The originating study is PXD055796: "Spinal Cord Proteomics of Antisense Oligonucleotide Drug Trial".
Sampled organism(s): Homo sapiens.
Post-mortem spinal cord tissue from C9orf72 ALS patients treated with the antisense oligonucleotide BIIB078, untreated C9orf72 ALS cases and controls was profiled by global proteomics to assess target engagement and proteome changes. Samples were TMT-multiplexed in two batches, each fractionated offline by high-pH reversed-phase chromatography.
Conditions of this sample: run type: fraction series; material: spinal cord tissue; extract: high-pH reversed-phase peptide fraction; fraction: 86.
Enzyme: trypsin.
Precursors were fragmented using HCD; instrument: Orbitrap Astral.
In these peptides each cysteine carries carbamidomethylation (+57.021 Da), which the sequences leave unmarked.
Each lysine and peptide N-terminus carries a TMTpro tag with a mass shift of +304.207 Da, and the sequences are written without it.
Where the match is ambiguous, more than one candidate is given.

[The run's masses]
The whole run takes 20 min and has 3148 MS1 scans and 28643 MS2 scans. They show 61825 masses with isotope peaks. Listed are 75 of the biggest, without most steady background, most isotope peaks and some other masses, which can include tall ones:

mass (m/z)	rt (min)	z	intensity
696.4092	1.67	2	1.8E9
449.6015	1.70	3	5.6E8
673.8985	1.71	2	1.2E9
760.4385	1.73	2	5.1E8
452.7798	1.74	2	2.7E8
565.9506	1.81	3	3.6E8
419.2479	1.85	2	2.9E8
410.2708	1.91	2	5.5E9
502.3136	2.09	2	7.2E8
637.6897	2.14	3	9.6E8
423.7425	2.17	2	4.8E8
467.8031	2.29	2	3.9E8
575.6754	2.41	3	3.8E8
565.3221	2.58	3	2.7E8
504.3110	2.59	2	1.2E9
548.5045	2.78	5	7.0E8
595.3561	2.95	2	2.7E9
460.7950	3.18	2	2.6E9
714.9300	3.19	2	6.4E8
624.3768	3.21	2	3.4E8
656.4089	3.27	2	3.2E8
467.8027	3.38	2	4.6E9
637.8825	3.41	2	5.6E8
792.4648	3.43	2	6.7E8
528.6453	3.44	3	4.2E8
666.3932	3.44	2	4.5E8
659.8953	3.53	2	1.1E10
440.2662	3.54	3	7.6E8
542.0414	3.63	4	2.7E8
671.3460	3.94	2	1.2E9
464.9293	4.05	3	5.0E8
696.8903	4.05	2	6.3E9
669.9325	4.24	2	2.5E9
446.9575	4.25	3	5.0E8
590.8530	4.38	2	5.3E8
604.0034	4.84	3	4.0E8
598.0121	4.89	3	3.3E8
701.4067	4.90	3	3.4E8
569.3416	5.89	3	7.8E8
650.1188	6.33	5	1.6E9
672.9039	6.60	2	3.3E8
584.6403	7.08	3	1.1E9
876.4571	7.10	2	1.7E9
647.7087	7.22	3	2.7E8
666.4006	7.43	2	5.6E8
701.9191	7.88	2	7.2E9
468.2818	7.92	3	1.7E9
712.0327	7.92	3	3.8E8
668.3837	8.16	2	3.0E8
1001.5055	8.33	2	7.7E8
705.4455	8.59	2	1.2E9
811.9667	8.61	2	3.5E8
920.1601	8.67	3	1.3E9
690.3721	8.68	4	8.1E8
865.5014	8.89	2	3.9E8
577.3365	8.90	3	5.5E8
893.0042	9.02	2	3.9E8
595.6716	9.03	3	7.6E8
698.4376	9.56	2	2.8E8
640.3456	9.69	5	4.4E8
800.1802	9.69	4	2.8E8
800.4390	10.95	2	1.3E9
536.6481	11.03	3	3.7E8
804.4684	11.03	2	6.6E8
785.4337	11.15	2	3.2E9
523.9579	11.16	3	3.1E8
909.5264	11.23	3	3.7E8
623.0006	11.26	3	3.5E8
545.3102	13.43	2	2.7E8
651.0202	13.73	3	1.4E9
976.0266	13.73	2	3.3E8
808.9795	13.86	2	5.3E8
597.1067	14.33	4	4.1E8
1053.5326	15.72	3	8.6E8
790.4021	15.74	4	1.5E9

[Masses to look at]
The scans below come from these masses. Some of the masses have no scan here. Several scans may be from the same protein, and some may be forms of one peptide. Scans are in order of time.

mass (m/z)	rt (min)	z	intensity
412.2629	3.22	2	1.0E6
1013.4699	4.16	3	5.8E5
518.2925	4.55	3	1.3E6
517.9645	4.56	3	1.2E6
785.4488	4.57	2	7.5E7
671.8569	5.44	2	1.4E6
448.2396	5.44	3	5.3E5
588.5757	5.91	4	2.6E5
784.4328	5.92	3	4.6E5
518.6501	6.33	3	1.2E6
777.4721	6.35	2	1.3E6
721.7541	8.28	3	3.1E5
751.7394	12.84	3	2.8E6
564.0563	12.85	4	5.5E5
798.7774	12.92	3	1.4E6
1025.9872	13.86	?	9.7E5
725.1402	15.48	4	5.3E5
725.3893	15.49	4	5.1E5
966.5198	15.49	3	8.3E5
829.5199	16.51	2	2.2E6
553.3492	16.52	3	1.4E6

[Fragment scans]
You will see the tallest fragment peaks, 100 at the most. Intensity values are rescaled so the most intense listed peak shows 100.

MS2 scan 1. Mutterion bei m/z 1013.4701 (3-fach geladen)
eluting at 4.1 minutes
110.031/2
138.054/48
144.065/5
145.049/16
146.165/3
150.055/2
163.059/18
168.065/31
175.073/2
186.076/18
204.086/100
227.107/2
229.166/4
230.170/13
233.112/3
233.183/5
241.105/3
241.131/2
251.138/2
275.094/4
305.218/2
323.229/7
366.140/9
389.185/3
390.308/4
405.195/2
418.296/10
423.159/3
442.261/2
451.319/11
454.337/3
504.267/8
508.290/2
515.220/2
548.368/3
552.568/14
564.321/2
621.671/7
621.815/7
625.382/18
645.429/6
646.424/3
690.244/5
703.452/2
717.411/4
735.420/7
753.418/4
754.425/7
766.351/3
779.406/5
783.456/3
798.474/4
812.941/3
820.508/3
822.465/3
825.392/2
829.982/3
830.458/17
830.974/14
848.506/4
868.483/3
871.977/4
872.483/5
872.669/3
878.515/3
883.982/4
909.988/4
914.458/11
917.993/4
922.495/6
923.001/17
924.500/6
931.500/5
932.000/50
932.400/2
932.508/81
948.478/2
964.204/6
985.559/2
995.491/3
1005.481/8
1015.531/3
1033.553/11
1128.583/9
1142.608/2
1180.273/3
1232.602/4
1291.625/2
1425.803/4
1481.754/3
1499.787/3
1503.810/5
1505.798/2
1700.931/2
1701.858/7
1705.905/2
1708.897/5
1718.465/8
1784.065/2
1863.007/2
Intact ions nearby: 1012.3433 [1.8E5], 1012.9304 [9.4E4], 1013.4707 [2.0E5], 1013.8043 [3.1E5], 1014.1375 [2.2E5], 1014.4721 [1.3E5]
Proposed sequence: LN(HexNAc2Hex6)ITCESSK
Match confidence: 0.90
Next best: none close
Source protein: Anoctamin-6 (ANO6, Q4KMQ2)
Annotated peaks: 204.086 is oxonium HexNAc | 932.508 is Y1²⁺ isotope | 932.000 is Y1²⁺ | 138.054 is oxonium HexNAc fragment | 168.065 is oxonium HexNAc-2H2O | 186.076 is oxonium HexNAc-H2O | 625.382 is y_3 | 830.458 is Y0²⁺ | 1033.553 is Y2²⁺ | 451.319 is y_1 | 914.458 is y_5 | 418.296 is b_1 | 1128.583 is y_7 | 366.140 is oxonium HexHexNAc | 754.425 is y_4 | 621.815 is y_8²⁺ | 621.671 is Y1³⁺ | 645.429 is b_3 | 144.065 is oxonium HexNAc fragment | 390.308 is a_1 | 175.073 is int SS | 1863.007 is Y1

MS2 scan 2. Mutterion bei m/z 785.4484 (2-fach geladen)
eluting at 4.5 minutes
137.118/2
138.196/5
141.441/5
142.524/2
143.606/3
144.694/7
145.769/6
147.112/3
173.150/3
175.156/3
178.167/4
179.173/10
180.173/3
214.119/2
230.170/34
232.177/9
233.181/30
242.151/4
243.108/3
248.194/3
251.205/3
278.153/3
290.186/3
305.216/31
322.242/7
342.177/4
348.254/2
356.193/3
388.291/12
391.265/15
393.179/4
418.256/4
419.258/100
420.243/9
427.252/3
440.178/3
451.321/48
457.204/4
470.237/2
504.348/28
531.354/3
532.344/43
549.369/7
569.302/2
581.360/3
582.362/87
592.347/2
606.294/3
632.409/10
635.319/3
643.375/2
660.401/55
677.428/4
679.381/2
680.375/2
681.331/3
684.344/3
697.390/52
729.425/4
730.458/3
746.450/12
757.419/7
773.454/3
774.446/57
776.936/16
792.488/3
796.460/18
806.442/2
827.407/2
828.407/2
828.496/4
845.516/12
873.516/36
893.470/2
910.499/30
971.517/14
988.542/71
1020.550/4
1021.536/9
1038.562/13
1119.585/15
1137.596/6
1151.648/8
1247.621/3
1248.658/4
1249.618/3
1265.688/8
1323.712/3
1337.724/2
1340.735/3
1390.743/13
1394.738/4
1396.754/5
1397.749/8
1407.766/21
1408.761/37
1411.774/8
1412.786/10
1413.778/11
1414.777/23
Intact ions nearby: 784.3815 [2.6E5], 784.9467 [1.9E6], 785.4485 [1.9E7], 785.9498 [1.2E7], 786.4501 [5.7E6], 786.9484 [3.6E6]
Proposed sequence: NLQNVDMK
Match confidence: 0.99
Next best: none close
Source protein: CD44 antigen (CD44, P16070)
Annotated peaks: 419.258 is b_1 | 582.362 is y_2 | 988.542 is b_6 | 774.446 is b_4 | 660.401 is b_3 | 697.390 is y_3 | 451.321 is y_1 | 532.344 is b_2 | 873.516 is b_5 | 305.216 is tag ion | 910.499 is y_5 | 504.348 is a_2 | 796.460 is y_4 | 776.936 is parent-NH3²⁺ | 391.265 is a_1 | 1119.585 is b_7 | 971.517 is b_6-NH3 | 1038.562 is y_6 | 845.516 is a_5 | 746.450 is a_4 | 632.409 is a_3 | 1021.536 is y_6-NH3 | 1151.648 is y_7 | 757.419 is b_4-NH3 | 457.204 is int QNVD | 1020.550 is y_6-H2O | 342.177 is int QNV | 242.151 is int LQ | 356.193 is int LQN | 243.108 is int QN | 893.470 is y_5-NH3 | 643.375 is b_3-NH3 | 679.381 is y_3-H2O | 214.119 is int NV

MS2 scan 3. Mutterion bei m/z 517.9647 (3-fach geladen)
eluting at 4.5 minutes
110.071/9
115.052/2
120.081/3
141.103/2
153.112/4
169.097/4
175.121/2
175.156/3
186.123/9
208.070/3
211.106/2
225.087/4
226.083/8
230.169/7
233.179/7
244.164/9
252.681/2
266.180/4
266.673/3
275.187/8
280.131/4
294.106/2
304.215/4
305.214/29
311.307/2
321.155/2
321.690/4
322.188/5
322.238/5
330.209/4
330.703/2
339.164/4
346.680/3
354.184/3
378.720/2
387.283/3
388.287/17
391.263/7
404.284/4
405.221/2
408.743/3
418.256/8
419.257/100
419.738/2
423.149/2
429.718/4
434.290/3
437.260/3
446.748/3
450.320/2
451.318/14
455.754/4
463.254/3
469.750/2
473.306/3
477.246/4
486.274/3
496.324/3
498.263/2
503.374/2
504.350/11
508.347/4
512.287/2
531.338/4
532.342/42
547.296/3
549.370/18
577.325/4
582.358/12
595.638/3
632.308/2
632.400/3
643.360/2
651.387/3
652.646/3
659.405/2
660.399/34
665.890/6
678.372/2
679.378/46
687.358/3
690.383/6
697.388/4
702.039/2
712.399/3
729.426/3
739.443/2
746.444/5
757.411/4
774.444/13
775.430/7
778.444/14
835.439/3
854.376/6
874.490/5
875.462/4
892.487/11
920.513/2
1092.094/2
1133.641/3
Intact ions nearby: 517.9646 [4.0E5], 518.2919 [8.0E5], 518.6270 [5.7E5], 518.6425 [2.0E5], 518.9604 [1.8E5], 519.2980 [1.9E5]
Against scan 2, the neutral mass is about 18.01 Da lighter. Shared peaks include scan 2's b_1, b_2, b_3, b_4, y_1 and y_2. Moved by the same mass: that scan's y_3 to 679.378, y_4 to 778.444, y_5 to 892.487, y_7 to 1133.641.
Proposed sequence: NLQNVD(-h2o)MK
Match confidence: 0.90
Next best: none close
Source protein: CD44 antigen (CD44, P16070)
Annotated peaks: 419.257 is b_1 | 679.378 is y_3 | 532.342 is b_2 | 660.399 is b_3 | 305.214 is tag ion | 451.318 is y_1 | 778.444 is y_4 | 774.444 is b_4 | 582.358 is y_2 | 504.350 is a_2 | 892.487 is y_5 | 391.263 is a_1 | 746.444 is a_4 | 874.490 is y_5-H2O | 875.462 is y_5-NH3 | 757.411 is b_4-NH3 | 632.400 is a_3 | 446.748 is y_5²⁺ | 1133.641 is y_7 | 434.290 is y_1-NH3 | 512.287 is parent-NH3³⁺

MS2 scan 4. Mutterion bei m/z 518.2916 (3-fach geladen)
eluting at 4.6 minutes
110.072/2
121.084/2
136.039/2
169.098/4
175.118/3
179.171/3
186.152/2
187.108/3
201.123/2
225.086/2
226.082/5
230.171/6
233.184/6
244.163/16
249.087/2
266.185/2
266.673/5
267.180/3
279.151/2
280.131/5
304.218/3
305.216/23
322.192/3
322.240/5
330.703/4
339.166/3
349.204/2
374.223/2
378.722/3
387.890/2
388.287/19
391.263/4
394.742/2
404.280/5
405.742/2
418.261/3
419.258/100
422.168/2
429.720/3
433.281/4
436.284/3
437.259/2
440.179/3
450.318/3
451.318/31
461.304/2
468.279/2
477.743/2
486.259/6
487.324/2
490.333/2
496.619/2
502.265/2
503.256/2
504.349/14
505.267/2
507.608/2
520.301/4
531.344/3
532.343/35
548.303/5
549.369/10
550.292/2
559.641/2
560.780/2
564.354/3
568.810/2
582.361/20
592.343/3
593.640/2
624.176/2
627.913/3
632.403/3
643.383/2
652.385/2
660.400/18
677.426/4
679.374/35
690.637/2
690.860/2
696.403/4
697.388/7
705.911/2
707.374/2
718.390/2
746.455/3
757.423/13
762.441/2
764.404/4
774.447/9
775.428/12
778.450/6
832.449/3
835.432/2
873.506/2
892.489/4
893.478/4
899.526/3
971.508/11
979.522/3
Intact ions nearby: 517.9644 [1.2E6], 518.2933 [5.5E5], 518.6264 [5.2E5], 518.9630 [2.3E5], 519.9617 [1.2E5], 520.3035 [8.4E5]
Compared with scan 2, this peptide measures about 17.03 Da lighter. Shared peaks include that scan's b_1, b_2, b_3, y_1, y_2 and y_3. Moved by the same mass: scan 2's b_4 to 757.423, b_6 to 971.508, y_5 to 893.478.
Proposed sequence: NLQN(-nh3)VDMK
Match confidence: 0.70
Next best: other (0.30)
Source protein: CD44 antigen (CD44, P16070), if the peptide is right
Annotated peaks: 419.258 is b_1 | 679.374 is y_3-H2O | 532.343 is b_2 | 451.318 is y_1 | 305.216 is tag ion | 582.361 is y_2 | 660.400 is b_3 | 504.349 is a_2 | 757.423 is b_4 | 971.508 is b_6 | 697.388 is y_3 | 778.450 is y_4-H2O | 226.082 is int QN(-nh3) | 893.478 is y_5 | 391.263 is a_1 | 339.166 is int LQN(-nh3) | 564.354 is y_2-H2O | 440.179 is int QN(-nh3)VD | 632.403 is a_3 | 643.383 is b_3-NH3 | 502.265 is y_6-H2O²⁺ | 349.204 is y_3²⁺

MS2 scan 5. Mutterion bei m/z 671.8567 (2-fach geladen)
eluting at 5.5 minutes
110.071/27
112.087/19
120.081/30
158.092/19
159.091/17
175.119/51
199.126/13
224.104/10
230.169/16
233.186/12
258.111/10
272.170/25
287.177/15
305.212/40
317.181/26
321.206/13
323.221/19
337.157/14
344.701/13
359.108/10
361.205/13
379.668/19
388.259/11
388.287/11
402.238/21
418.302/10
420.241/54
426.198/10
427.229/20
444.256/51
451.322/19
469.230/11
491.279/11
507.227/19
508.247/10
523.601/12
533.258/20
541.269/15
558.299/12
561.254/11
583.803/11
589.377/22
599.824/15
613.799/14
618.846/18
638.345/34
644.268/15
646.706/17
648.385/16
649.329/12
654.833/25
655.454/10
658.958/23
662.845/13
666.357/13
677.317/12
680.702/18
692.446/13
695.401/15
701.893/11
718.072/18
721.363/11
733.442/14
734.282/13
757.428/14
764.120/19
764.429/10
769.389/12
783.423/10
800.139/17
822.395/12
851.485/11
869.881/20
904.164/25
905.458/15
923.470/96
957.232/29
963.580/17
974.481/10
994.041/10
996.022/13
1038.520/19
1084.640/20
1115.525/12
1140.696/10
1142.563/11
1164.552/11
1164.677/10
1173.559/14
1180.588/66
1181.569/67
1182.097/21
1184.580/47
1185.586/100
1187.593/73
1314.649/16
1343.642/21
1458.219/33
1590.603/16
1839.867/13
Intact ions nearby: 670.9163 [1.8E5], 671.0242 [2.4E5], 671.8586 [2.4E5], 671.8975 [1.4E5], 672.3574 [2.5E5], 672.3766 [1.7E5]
Proposed sequence: DAFFNPATR
Match confidence: 0.99
Next best: none close
Source protein: Anoctamin-6 (ANO6, Q4KMQ2)
Annotated peaks: 923.470 is y_8 | 420.241 is b_1 | 444.256 is y_4 | 175.119 is y_1 | 305.212 is tag ion | 638.345 is b_3 | 120.081 is F immonium | 427.229 is y_4-NH3 | 112.087 is R-NH3 immonium | 158.092 is y_1-NH3 | 905.458 is y_8-H2O | 541.269 is y_5-NH3 | 662.845 is parent-H2O²⁺ | 558.299 is y_5 | 491.279 is b_2

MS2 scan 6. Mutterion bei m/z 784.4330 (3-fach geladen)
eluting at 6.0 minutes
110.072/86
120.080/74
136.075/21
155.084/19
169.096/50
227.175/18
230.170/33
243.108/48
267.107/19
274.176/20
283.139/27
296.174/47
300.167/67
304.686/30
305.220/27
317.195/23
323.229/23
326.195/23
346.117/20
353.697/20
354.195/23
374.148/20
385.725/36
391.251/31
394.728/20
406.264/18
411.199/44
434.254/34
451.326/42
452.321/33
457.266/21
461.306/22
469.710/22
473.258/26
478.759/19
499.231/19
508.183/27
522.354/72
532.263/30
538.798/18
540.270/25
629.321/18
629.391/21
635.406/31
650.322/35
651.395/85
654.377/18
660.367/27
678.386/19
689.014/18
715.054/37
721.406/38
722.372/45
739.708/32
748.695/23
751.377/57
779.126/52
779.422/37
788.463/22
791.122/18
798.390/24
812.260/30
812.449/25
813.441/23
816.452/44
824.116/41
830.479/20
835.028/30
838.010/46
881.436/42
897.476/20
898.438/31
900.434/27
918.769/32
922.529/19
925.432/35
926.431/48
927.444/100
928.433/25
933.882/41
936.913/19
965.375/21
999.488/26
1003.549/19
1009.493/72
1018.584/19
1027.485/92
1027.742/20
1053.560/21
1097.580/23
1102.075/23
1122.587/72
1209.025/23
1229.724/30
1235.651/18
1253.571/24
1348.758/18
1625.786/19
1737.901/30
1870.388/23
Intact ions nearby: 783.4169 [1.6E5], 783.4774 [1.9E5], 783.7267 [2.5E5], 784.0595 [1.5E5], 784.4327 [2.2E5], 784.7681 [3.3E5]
Proposed sequence: ELSSCQLLISQHEAK
Match confidence: 0.99
Next best: none close
Source protein: Kinesin heavy chain isoform 5A (KIF5A, Q12840)
Annotated peaks: 110.072 is H immonium | 651.395 is y_3 | 1009.493 is b_6 | 1122.587 is b_7 | 522.354 is y_2 | 451.326 is y_1 | 881.436 is b_5 | 721.406 is b_4 | 385.725 is y_4-H2O²⁺ | 434.254 is b_1 | 1229.724 is y_8 | 317.195 is y_3-H2O²⁺ | 788.463 is y_4 | 394.728 is y_4²⁺ | 1003.549 is y_6 | 406.264 is a_1 | 1348.758 is b_9 | 1235.651 is b_8

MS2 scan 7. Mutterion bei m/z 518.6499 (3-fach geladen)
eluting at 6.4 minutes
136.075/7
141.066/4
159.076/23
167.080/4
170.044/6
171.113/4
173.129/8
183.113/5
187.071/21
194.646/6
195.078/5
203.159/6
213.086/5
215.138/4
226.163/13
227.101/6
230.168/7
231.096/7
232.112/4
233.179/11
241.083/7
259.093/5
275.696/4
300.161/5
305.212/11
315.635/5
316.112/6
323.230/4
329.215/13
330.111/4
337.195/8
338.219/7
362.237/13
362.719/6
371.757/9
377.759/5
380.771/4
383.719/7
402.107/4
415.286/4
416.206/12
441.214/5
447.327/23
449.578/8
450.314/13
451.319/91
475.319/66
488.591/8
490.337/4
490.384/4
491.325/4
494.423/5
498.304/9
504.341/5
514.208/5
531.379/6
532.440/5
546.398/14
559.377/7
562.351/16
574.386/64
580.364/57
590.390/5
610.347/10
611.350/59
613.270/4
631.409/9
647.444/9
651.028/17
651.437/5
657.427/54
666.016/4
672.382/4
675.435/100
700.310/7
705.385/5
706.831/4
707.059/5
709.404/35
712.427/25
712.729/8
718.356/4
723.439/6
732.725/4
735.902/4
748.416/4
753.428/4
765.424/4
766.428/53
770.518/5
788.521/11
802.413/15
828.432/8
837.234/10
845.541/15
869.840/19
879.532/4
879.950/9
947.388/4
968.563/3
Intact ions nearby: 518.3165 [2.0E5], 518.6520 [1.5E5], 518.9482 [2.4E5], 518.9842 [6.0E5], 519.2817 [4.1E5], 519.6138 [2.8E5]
Proposed sequence: GIVTIGEEK
Match confidence: 0.99
Next best: none close
Source protein: Neuronal membrane glycoprotein M6-a (GPM6A, P51674)
Annotated peaks: 675.435 is b_4 | 451.319 is y_1 | 475.319 is b_2 | 574.386 is b_3 | 580.364 is y_2 | 657.427 is b_4-H2O | 766.428 is y_4 | 709.404 is y_3 | 447.327 is a_2 | 159.076 is int GE-CO | 187.071 is int GE | 562.351 is y_2-H2O | 845.541 is b_6 | 546.398 is a_3 | 362.237 is b_1 | 226.163 is y_1²⁺ | 305.212 is tag ion | 788.521 is b_5 | 647.444 is a_4 | 241.083 is int EE-H2O | 383.719 is y_4²⁺ | 231.096 is int EE-CO | 316.112 is int GEE | 770.518 is b_5-H2O | 259.093 is int EE | 748.416 is y_4-H2O | 171.113 is int IG | 215.138 is int TI

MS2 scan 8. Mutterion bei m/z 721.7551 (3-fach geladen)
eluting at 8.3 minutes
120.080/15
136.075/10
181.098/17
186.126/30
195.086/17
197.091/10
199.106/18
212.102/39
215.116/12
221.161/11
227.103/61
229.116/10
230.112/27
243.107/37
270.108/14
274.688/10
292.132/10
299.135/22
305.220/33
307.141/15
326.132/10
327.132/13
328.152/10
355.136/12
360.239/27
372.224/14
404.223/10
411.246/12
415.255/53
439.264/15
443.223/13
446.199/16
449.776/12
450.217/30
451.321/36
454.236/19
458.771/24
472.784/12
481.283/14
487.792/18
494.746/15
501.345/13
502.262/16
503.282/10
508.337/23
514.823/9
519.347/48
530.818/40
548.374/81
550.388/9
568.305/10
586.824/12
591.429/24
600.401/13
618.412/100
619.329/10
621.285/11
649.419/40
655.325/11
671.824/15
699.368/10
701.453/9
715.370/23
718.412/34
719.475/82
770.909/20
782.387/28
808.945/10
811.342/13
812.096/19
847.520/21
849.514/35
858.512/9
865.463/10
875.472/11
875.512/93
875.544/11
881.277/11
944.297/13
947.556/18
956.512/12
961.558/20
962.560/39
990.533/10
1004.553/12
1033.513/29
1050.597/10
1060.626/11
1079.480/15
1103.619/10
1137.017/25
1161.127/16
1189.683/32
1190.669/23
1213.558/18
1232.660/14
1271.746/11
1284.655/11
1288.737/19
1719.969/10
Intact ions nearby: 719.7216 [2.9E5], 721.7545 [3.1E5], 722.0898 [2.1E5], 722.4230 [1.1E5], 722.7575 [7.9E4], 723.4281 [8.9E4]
Proposed sequence: LTVTQNVEVPETPK
Match confidence: 0.99
Next best: none close
Source protein: Melanoma-associated antigen D2 (MAGED2, Q9UNF1)
Annotated peaks: 618.412 is b_3 | 875.512 is y_5 | 548.374 is y_2 | 519.347 is b_2 | 649.419 is y_3 | 451.321 is y_1 | 1189.683 is b_8 | 847.520 is b_5 | 961.558 is b_6 | 1288.737 is b_9 | 487.792 is y_6²⁺ | 600.401 is b_3-H2O | 443.223 is int VTQN | 1060.626 is b_7 | 274.688 is y_2²⁺ | 1103.619 is y_7 | 701.453 is b_4-H2O

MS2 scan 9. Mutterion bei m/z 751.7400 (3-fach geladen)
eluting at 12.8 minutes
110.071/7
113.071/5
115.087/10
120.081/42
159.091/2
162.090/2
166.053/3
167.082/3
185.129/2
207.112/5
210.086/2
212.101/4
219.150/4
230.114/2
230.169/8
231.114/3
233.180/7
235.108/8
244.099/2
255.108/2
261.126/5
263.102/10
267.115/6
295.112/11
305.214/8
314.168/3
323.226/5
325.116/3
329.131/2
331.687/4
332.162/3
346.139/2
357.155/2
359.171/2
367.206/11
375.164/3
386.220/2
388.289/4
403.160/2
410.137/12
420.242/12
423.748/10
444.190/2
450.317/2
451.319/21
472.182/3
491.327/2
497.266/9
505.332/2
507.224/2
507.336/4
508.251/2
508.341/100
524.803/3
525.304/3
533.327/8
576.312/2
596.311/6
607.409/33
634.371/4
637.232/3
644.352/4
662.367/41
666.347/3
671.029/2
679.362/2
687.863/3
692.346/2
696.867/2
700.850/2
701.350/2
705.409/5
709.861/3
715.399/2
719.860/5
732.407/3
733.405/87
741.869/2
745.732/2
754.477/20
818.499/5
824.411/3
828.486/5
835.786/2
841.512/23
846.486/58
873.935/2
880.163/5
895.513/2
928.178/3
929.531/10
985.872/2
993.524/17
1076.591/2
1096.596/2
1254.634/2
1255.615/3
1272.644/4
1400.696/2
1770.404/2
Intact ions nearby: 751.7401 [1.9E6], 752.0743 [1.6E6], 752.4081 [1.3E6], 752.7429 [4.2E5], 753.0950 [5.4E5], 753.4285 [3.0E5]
Proposed sequence: DLEALM(ox)FDRSFVGK with an M+1 precursor
Match confidence: 0.90
Next best: none close
Source protein: Phosphoglucomutase-1 (PGM1, P36871)
Annotated peaks: 508.341 is y_2 | 733.405 is b_4 | 846.486 is b_5 | 120.081 is F immonium | 662.367 is b_3 | 607.409 is y_3 | 841.512 is y_5 | 451.319 is y_1 | 754.477 is y_4 | 993.524 is b_6 | 410.137 is int M(ox)FD | 420.242 is b_1 | 295.112 is int M(ox)F | 929.531 is b_6-CH4SO | 263.102 is int FD | 533.327 is b_2 | 235.108 is int SF | 305.214 is tag ion | 267.115 is int M(ox)F-CO | 261.126 is int LM(ox) | 818.499 is a_5 | 207.112 is int SF-CO | 828.486 is b_5-H2O | 705.409 is a_4 | 634.371 is a_3 | 644.352 is b_3-H2O | 314.168 is int LEA | 1255.615 is b_8 | 332.162 is int ALM(ox) | 715.399 is b_4-H2O | 745.732 is parent-NH3³⁺ | 505.332 is a_2 | 185.129 is int AL | 1076.591 is b_7-CH4SO

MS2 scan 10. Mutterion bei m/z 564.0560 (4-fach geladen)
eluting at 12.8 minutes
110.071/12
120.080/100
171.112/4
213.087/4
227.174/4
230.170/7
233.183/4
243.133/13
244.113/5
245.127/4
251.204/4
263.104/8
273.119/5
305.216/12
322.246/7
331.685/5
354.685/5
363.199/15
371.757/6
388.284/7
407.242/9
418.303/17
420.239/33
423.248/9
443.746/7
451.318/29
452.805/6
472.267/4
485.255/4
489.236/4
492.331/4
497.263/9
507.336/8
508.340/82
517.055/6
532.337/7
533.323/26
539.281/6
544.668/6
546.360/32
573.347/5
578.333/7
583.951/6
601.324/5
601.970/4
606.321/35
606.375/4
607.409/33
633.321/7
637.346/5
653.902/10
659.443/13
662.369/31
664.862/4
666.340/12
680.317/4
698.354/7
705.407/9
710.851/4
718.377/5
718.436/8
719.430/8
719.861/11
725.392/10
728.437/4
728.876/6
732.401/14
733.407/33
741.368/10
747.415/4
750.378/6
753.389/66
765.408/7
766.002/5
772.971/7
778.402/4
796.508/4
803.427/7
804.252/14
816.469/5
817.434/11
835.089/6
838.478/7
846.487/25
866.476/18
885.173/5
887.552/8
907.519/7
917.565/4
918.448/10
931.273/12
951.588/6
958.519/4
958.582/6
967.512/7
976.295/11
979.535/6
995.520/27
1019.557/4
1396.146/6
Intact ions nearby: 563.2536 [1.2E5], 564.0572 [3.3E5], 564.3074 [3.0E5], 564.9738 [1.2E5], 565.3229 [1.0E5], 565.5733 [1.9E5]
Proposed sequence: DLEALM(ox)FDRSFVGK with an M+1 precursor
Match confidence: 0.90
Next best: none close
Source protein: Phosphoglucomutase-1 (PGM1, P36871)
Annotated peaks: 120.080 is F immonium | 508.340 is y_2 | 420.239 is b_1 | 607.409 is y_3 | 733.407 is b_4 | 662.369 is b_3 | 451.318 is y_1 | 533.323 is b_2 | 846.487 is b_5 | 741.368 is b_10-NH3²⁺ | 705.407 is a_4

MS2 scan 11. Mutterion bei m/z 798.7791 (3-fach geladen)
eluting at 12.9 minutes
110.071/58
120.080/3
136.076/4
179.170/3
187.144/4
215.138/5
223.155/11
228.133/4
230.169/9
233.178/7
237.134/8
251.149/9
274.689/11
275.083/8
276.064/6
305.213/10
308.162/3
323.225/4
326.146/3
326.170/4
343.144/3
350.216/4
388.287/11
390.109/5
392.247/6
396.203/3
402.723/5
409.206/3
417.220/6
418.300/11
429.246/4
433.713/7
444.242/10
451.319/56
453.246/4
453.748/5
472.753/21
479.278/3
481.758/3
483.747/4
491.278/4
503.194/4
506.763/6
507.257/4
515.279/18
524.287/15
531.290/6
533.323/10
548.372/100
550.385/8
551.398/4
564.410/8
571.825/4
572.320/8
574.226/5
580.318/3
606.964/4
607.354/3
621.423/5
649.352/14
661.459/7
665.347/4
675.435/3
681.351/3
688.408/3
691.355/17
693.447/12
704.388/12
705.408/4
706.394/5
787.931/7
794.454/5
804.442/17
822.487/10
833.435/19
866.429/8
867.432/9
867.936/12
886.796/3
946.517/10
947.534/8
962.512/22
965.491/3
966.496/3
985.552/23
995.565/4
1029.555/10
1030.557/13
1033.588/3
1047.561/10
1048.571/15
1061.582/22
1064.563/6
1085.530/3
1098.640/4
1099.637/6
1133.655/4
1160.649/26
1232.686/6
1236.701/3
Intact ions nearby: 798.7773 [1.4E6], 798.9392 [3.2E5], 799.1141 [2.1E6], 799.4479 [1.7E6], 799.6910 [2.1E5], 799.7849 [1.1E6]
Proposed sequence: LDGNELTLADCNLLPK
Match confidence: 0.99
Next best: none close
Source protein: Chloride intracellular channel protein 1 (CLIC1, O00299)
Annotated peaks: 548.372 is y_2 | 451.319 is y_1 | 1160.649 is b_8 | 833.435 is b_5 | 704.388 is b_4 | 418.300 is b_1 | 274.689 is y_2²⁺ | 305.213 is tag ion | 946.517 is b_6 | 1029.555 is b_7-H2O | 533.323 is b_2 | 1047.561 is b_7 | 661.459 is y_3 | 390.109 is int DCN | 503.194 is int DCNL

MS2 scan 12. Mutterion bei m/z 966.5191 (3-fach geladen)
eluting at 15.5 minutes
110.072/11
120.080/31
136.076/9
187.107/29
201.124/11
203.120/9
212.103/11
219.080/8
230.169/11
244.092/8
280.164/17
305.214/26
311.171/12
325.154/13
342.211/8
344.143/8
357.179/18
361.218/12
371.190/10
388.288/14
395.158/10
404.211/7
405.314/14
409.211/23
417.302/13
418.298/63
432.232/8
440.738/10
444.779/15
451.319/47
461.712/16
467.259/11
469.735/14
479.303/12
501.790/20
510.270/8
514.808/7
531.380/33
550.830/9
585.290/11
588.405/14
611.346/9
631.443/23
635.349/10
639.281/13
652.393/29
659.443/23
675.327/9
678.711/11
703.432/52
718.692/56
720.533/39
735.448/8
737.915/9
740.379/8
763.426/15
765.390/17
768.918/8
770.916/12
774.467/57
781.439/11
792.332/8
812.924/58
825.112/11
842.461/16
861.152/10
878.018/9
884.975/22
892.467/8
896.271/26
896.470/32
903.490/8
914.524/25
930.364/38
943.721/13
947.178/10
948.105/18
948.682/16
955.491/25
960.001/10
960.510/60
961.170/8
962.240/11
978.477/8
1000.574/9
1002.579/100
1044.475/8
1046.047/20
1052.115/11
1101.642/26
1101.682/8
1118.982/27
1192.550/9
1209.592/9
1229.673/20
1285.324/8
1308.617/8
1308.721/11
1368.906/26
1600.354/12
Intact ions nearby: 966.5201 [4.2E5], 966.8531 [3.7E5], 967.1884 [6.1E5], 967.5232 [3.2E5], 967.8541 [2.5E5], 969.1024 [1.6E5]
Proposed sequence: ILGADLDVVMSLNNLDEESNK
Match confidence: 0.99
Next best: none close
Source protein: NADPH--cytochrome P450 reductase (POR, P16435)
Annotated peaks: 1002.579 is b_7 | 418.298 is b_1 | 960.510 is parent-H2O³⁺ | 774.467 is b_5 | 451.319 is y_1 | 531.380 is b_2 | 652.393 is y_3 | 305.214 is tag ion | 1101.642 is b_8 | 659.443 is b_4 | 631.443 is a_4 | 357.179 is int LGAD | 763.426 is y_4-H2O | 588.405 is b_3 | 781.439 is y_4 | 675.327 is y_9-NH3²⁺ | 244.092 is int GAD | 892.467 is y_5-H2O | 740.379 is y_10²⁺ | 344.143 is int DLD

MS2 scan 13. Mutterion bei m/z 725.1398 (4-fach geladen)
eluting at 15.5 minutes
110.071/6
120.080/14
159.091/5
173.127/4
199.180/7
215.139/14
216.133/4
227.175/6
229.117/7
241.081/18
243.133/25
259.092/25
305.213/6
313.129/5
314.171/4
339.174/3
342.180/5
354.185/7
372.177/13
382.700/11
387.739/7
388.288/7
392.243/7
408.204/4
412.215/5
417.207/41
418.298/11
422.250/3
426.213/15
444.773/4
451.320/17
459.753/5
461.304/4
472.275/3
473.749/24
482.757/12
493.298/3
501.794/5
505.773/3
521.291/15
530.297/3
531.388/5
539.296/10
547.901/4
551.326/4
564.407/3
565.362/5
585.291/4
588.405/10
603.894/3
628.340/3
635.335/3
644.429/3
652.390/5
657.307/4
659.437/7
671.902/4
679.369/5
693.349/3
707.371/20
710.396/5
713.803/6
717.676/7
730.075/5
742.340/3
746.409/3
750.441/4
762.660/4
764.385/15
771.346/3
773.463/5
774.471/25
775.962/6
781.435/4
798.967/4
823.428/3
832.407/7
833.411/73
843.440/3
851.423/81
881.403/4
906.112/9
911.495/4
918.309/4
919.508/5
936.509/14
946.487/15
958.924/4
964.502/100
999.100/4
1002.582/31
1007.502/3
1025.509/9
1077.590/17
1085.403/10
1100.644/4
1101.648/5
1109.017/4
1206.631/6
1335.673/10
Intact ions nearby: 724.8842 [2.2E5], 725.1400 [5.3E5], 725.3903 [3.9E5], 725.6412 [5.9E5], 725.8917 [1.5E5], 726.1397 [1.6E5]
Same neutral mass as scan 12, at another charge and at about the same time. Recurring here: that scan's b_3, b_4, b_5, b_7, b_8, y_1, y_3 and y_4.
Proposed sequence: ILGADLDVVMSLNNLDEESNK
Match confidence: 0.90
Next best: none close
Source protein: NADPH--cytochrome P450 reductase (POR, P16435)
Annotated peaks: 1002.582 is b_7 | 774.471 is b_5 | 451.320 is y_1 | 418.298 is b_1 | 588.405 is b_3 | 1025.509 is y_6 | 659.437 is b_4 | 305.213 is tag ion | 565.362 is y_2 | 531.388 is b_2 | 652.390 is y_3 | 1101.648 is b_8 | 781.435 is y_4 | 1007.502 is y_6-H2O

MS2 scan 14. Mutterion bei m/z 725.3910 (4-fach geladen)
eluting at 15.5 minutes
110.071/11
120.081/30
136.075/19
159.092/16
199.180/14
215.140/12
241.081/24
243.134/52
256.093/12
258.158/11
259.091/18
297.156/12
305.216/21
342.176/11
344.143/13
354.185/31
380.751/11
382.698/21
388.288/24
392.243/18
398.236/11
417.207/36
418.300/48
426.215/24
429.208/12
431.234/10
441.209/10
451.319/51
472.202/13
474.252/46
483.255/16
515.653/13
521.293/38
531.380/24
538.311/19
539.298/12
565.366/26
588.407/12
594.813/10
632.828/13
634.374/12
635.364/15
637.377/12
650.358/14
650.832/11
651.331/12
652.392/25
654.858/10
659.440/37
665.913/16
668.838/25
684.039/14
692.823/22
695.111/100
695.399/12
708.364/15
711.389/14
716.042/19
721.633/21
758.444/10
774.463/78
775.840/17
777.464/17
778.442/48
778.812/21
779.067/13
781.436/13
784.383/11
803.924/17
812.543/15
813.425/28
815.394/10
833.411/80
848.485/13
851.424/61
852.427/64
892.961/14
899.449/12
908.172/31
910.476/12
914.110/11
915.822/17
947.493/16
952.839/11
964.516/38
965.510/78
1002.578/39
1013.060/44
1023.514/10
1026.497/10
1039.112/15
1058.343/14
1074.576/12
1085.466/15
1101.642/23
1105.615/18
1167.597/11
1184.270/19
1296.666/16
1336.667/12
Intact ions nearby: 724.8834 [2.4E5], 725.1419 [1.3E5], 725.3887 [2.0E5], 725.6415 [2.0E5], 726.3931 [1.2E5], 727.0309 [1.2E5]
Proposed sequence: ILGADLDVVMSLNNLDEESNK with an M+1 precursor
Match confidence: 0.98
Next best: none close
Source protein: NADPH--cytochrome P450 reductase (POR, P16435)
Annotated peaks: 774.463 is b_5 | 451.319 is y_1 | 418.300 is b_1 | 1002.578 is b_7 | 659.440 is b_4 | 565.366 is y_2 | 652.392 is y_3 | 531.380 is b_2 | 1101.642 is b_8 | 305.216 is tag ion | 635.364 is y_3-NH3 | 781.436 is y_4 | 588.407 is b_3 | 910.476 is y_5 | 634.374 is y_3-H2O

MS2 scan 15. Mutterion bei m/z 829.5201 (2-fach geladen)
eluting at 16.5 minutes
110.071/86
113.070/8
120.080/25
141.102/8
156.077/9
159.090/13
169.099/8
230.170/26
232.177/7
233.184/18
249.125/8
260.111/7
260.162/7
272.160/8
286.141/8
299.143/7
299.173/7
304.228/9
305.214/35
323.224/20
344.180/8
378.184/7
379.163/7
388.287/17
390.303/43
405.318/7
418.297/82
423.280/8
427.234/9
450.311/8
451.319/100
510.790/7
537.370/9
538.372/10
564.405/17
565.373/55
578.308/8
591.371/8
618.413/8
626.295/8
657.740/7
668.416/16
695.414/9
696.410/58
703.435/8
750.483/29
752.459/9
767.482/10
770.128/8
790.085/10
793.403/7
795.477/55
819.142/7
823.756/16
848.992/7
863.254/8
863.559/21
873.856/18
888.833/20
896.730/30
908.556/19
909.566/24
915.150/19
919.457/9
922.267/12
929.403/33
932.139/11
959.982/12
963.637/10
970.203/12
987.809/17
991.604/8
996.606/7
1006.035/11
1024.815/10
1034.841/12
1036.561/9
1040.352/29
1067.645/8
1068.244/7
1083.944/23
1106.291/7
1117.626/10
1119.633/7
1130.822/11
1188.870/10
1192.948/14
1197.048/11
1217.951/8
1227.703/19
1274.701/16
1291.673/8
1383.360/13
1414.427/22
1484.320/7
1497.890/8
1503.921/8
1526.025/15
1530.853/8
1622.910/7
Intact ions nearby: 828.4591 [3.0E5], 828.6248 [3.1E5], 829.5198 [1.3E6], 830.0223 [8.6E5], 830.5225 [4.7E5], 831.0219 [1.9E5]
Proposed sequence: LFMVLWLK
Match confidence: 0.99
Next best: none close
Source protein: Chloride intracellular channel protein 1 (CLIC1, O00299)
Annotated peaks: 451.319 is y_1 | 418.297 is b_1 | 696.410 is b_3 | 795.477 is b_4 | 565.373 is b_2 | 390.303 is a_1 | 305.214 is tag ion | 750.483 is y_3 | 120.080 is F immonium | 863.559 is y_4 | 908.556 is b_5 | 564.405 is y_2 | 668.416 is a_3 | 159.090 is W immonium | 767.482 is a_4 | 537.370 is a_2 | 378.184 is int FMV

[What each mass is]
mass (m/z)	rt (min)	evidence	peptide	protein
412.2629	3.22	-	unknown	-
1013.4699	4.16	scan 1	LN(HexNAc2Hex6)ITCESSK	ANO6
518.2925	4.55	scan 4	NLQN(-nh3)VDMK (uncertain)	CD44, if the peptide is right
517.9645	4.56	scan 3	NLQNVD(-h2o)MK	CD44
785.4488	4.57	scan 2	NLQNVDMK	CD44
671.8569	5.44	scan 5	DAFFNPATR	ANO6
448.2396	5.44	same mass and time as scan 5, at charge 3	DAFFNPATR	ANO6
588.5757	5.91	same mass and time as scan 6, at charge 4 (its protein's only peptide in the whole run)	ELSSCQLLISQHEAK	KIF5A (rests on one peptide)
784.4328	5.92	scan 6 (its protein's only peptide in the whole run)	ELSSCQLLISQHEAK	KIF5A (rests on one peptide)
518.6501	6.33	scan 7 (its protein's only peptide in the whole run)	GIVTIGEEK	GPM6A (rests on one peptide)
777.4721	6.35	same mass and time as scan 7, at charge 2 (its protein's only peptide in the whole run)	GIVTIGEEK	GPM6A (rests on one peptide)
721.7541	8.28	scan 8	LTVTQNVEVPETPK	MAGED2
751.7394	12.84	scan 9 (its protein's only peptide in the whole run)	DLEALM(ox)FDRSFVGK with an M+1 precursor	PGM1 (rests on one peptide)
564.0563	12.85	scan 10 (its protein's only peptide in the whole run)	DLEALM(ox)FDRSFVGK with an M+1 precursor	PGM1 (rests on one peptide)
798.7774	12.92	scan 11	LDGNELTLADCNLLPK	CLIC1
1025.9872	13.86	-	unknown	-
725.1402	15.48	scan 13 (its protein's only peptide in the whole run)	ILGADLDVVMSLNNLDEESNK	POR (rests on one peptide)
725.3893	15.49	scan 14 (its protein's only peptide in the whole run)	ILGADLDVVMSLNNLDEESNK with an M+1 precursor	POR (rests on one peptide)
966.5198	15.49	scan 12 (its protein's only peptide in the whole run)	ILGADLDVVMSLNNLDEESNK	POR (rests on one peptide)
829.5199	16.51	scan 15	LFMVLWLK	CLIC1
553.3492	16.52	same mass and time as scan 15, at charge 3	LFMVLWLK	CLIC1

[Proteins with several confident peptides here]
- Scans 1 and 5: 2 peptides of Anoctamin-6 (ANO6, Q4KMQ2). These scans cover residues 200-208 and 360-368 of its 910 residues.
- Scans 11 and 15: 2 peptides of Chloride intracellular channel protein 1 (CLIC1, O00299). These scans cover residues 30-37 and 168-183 of its 241 residues.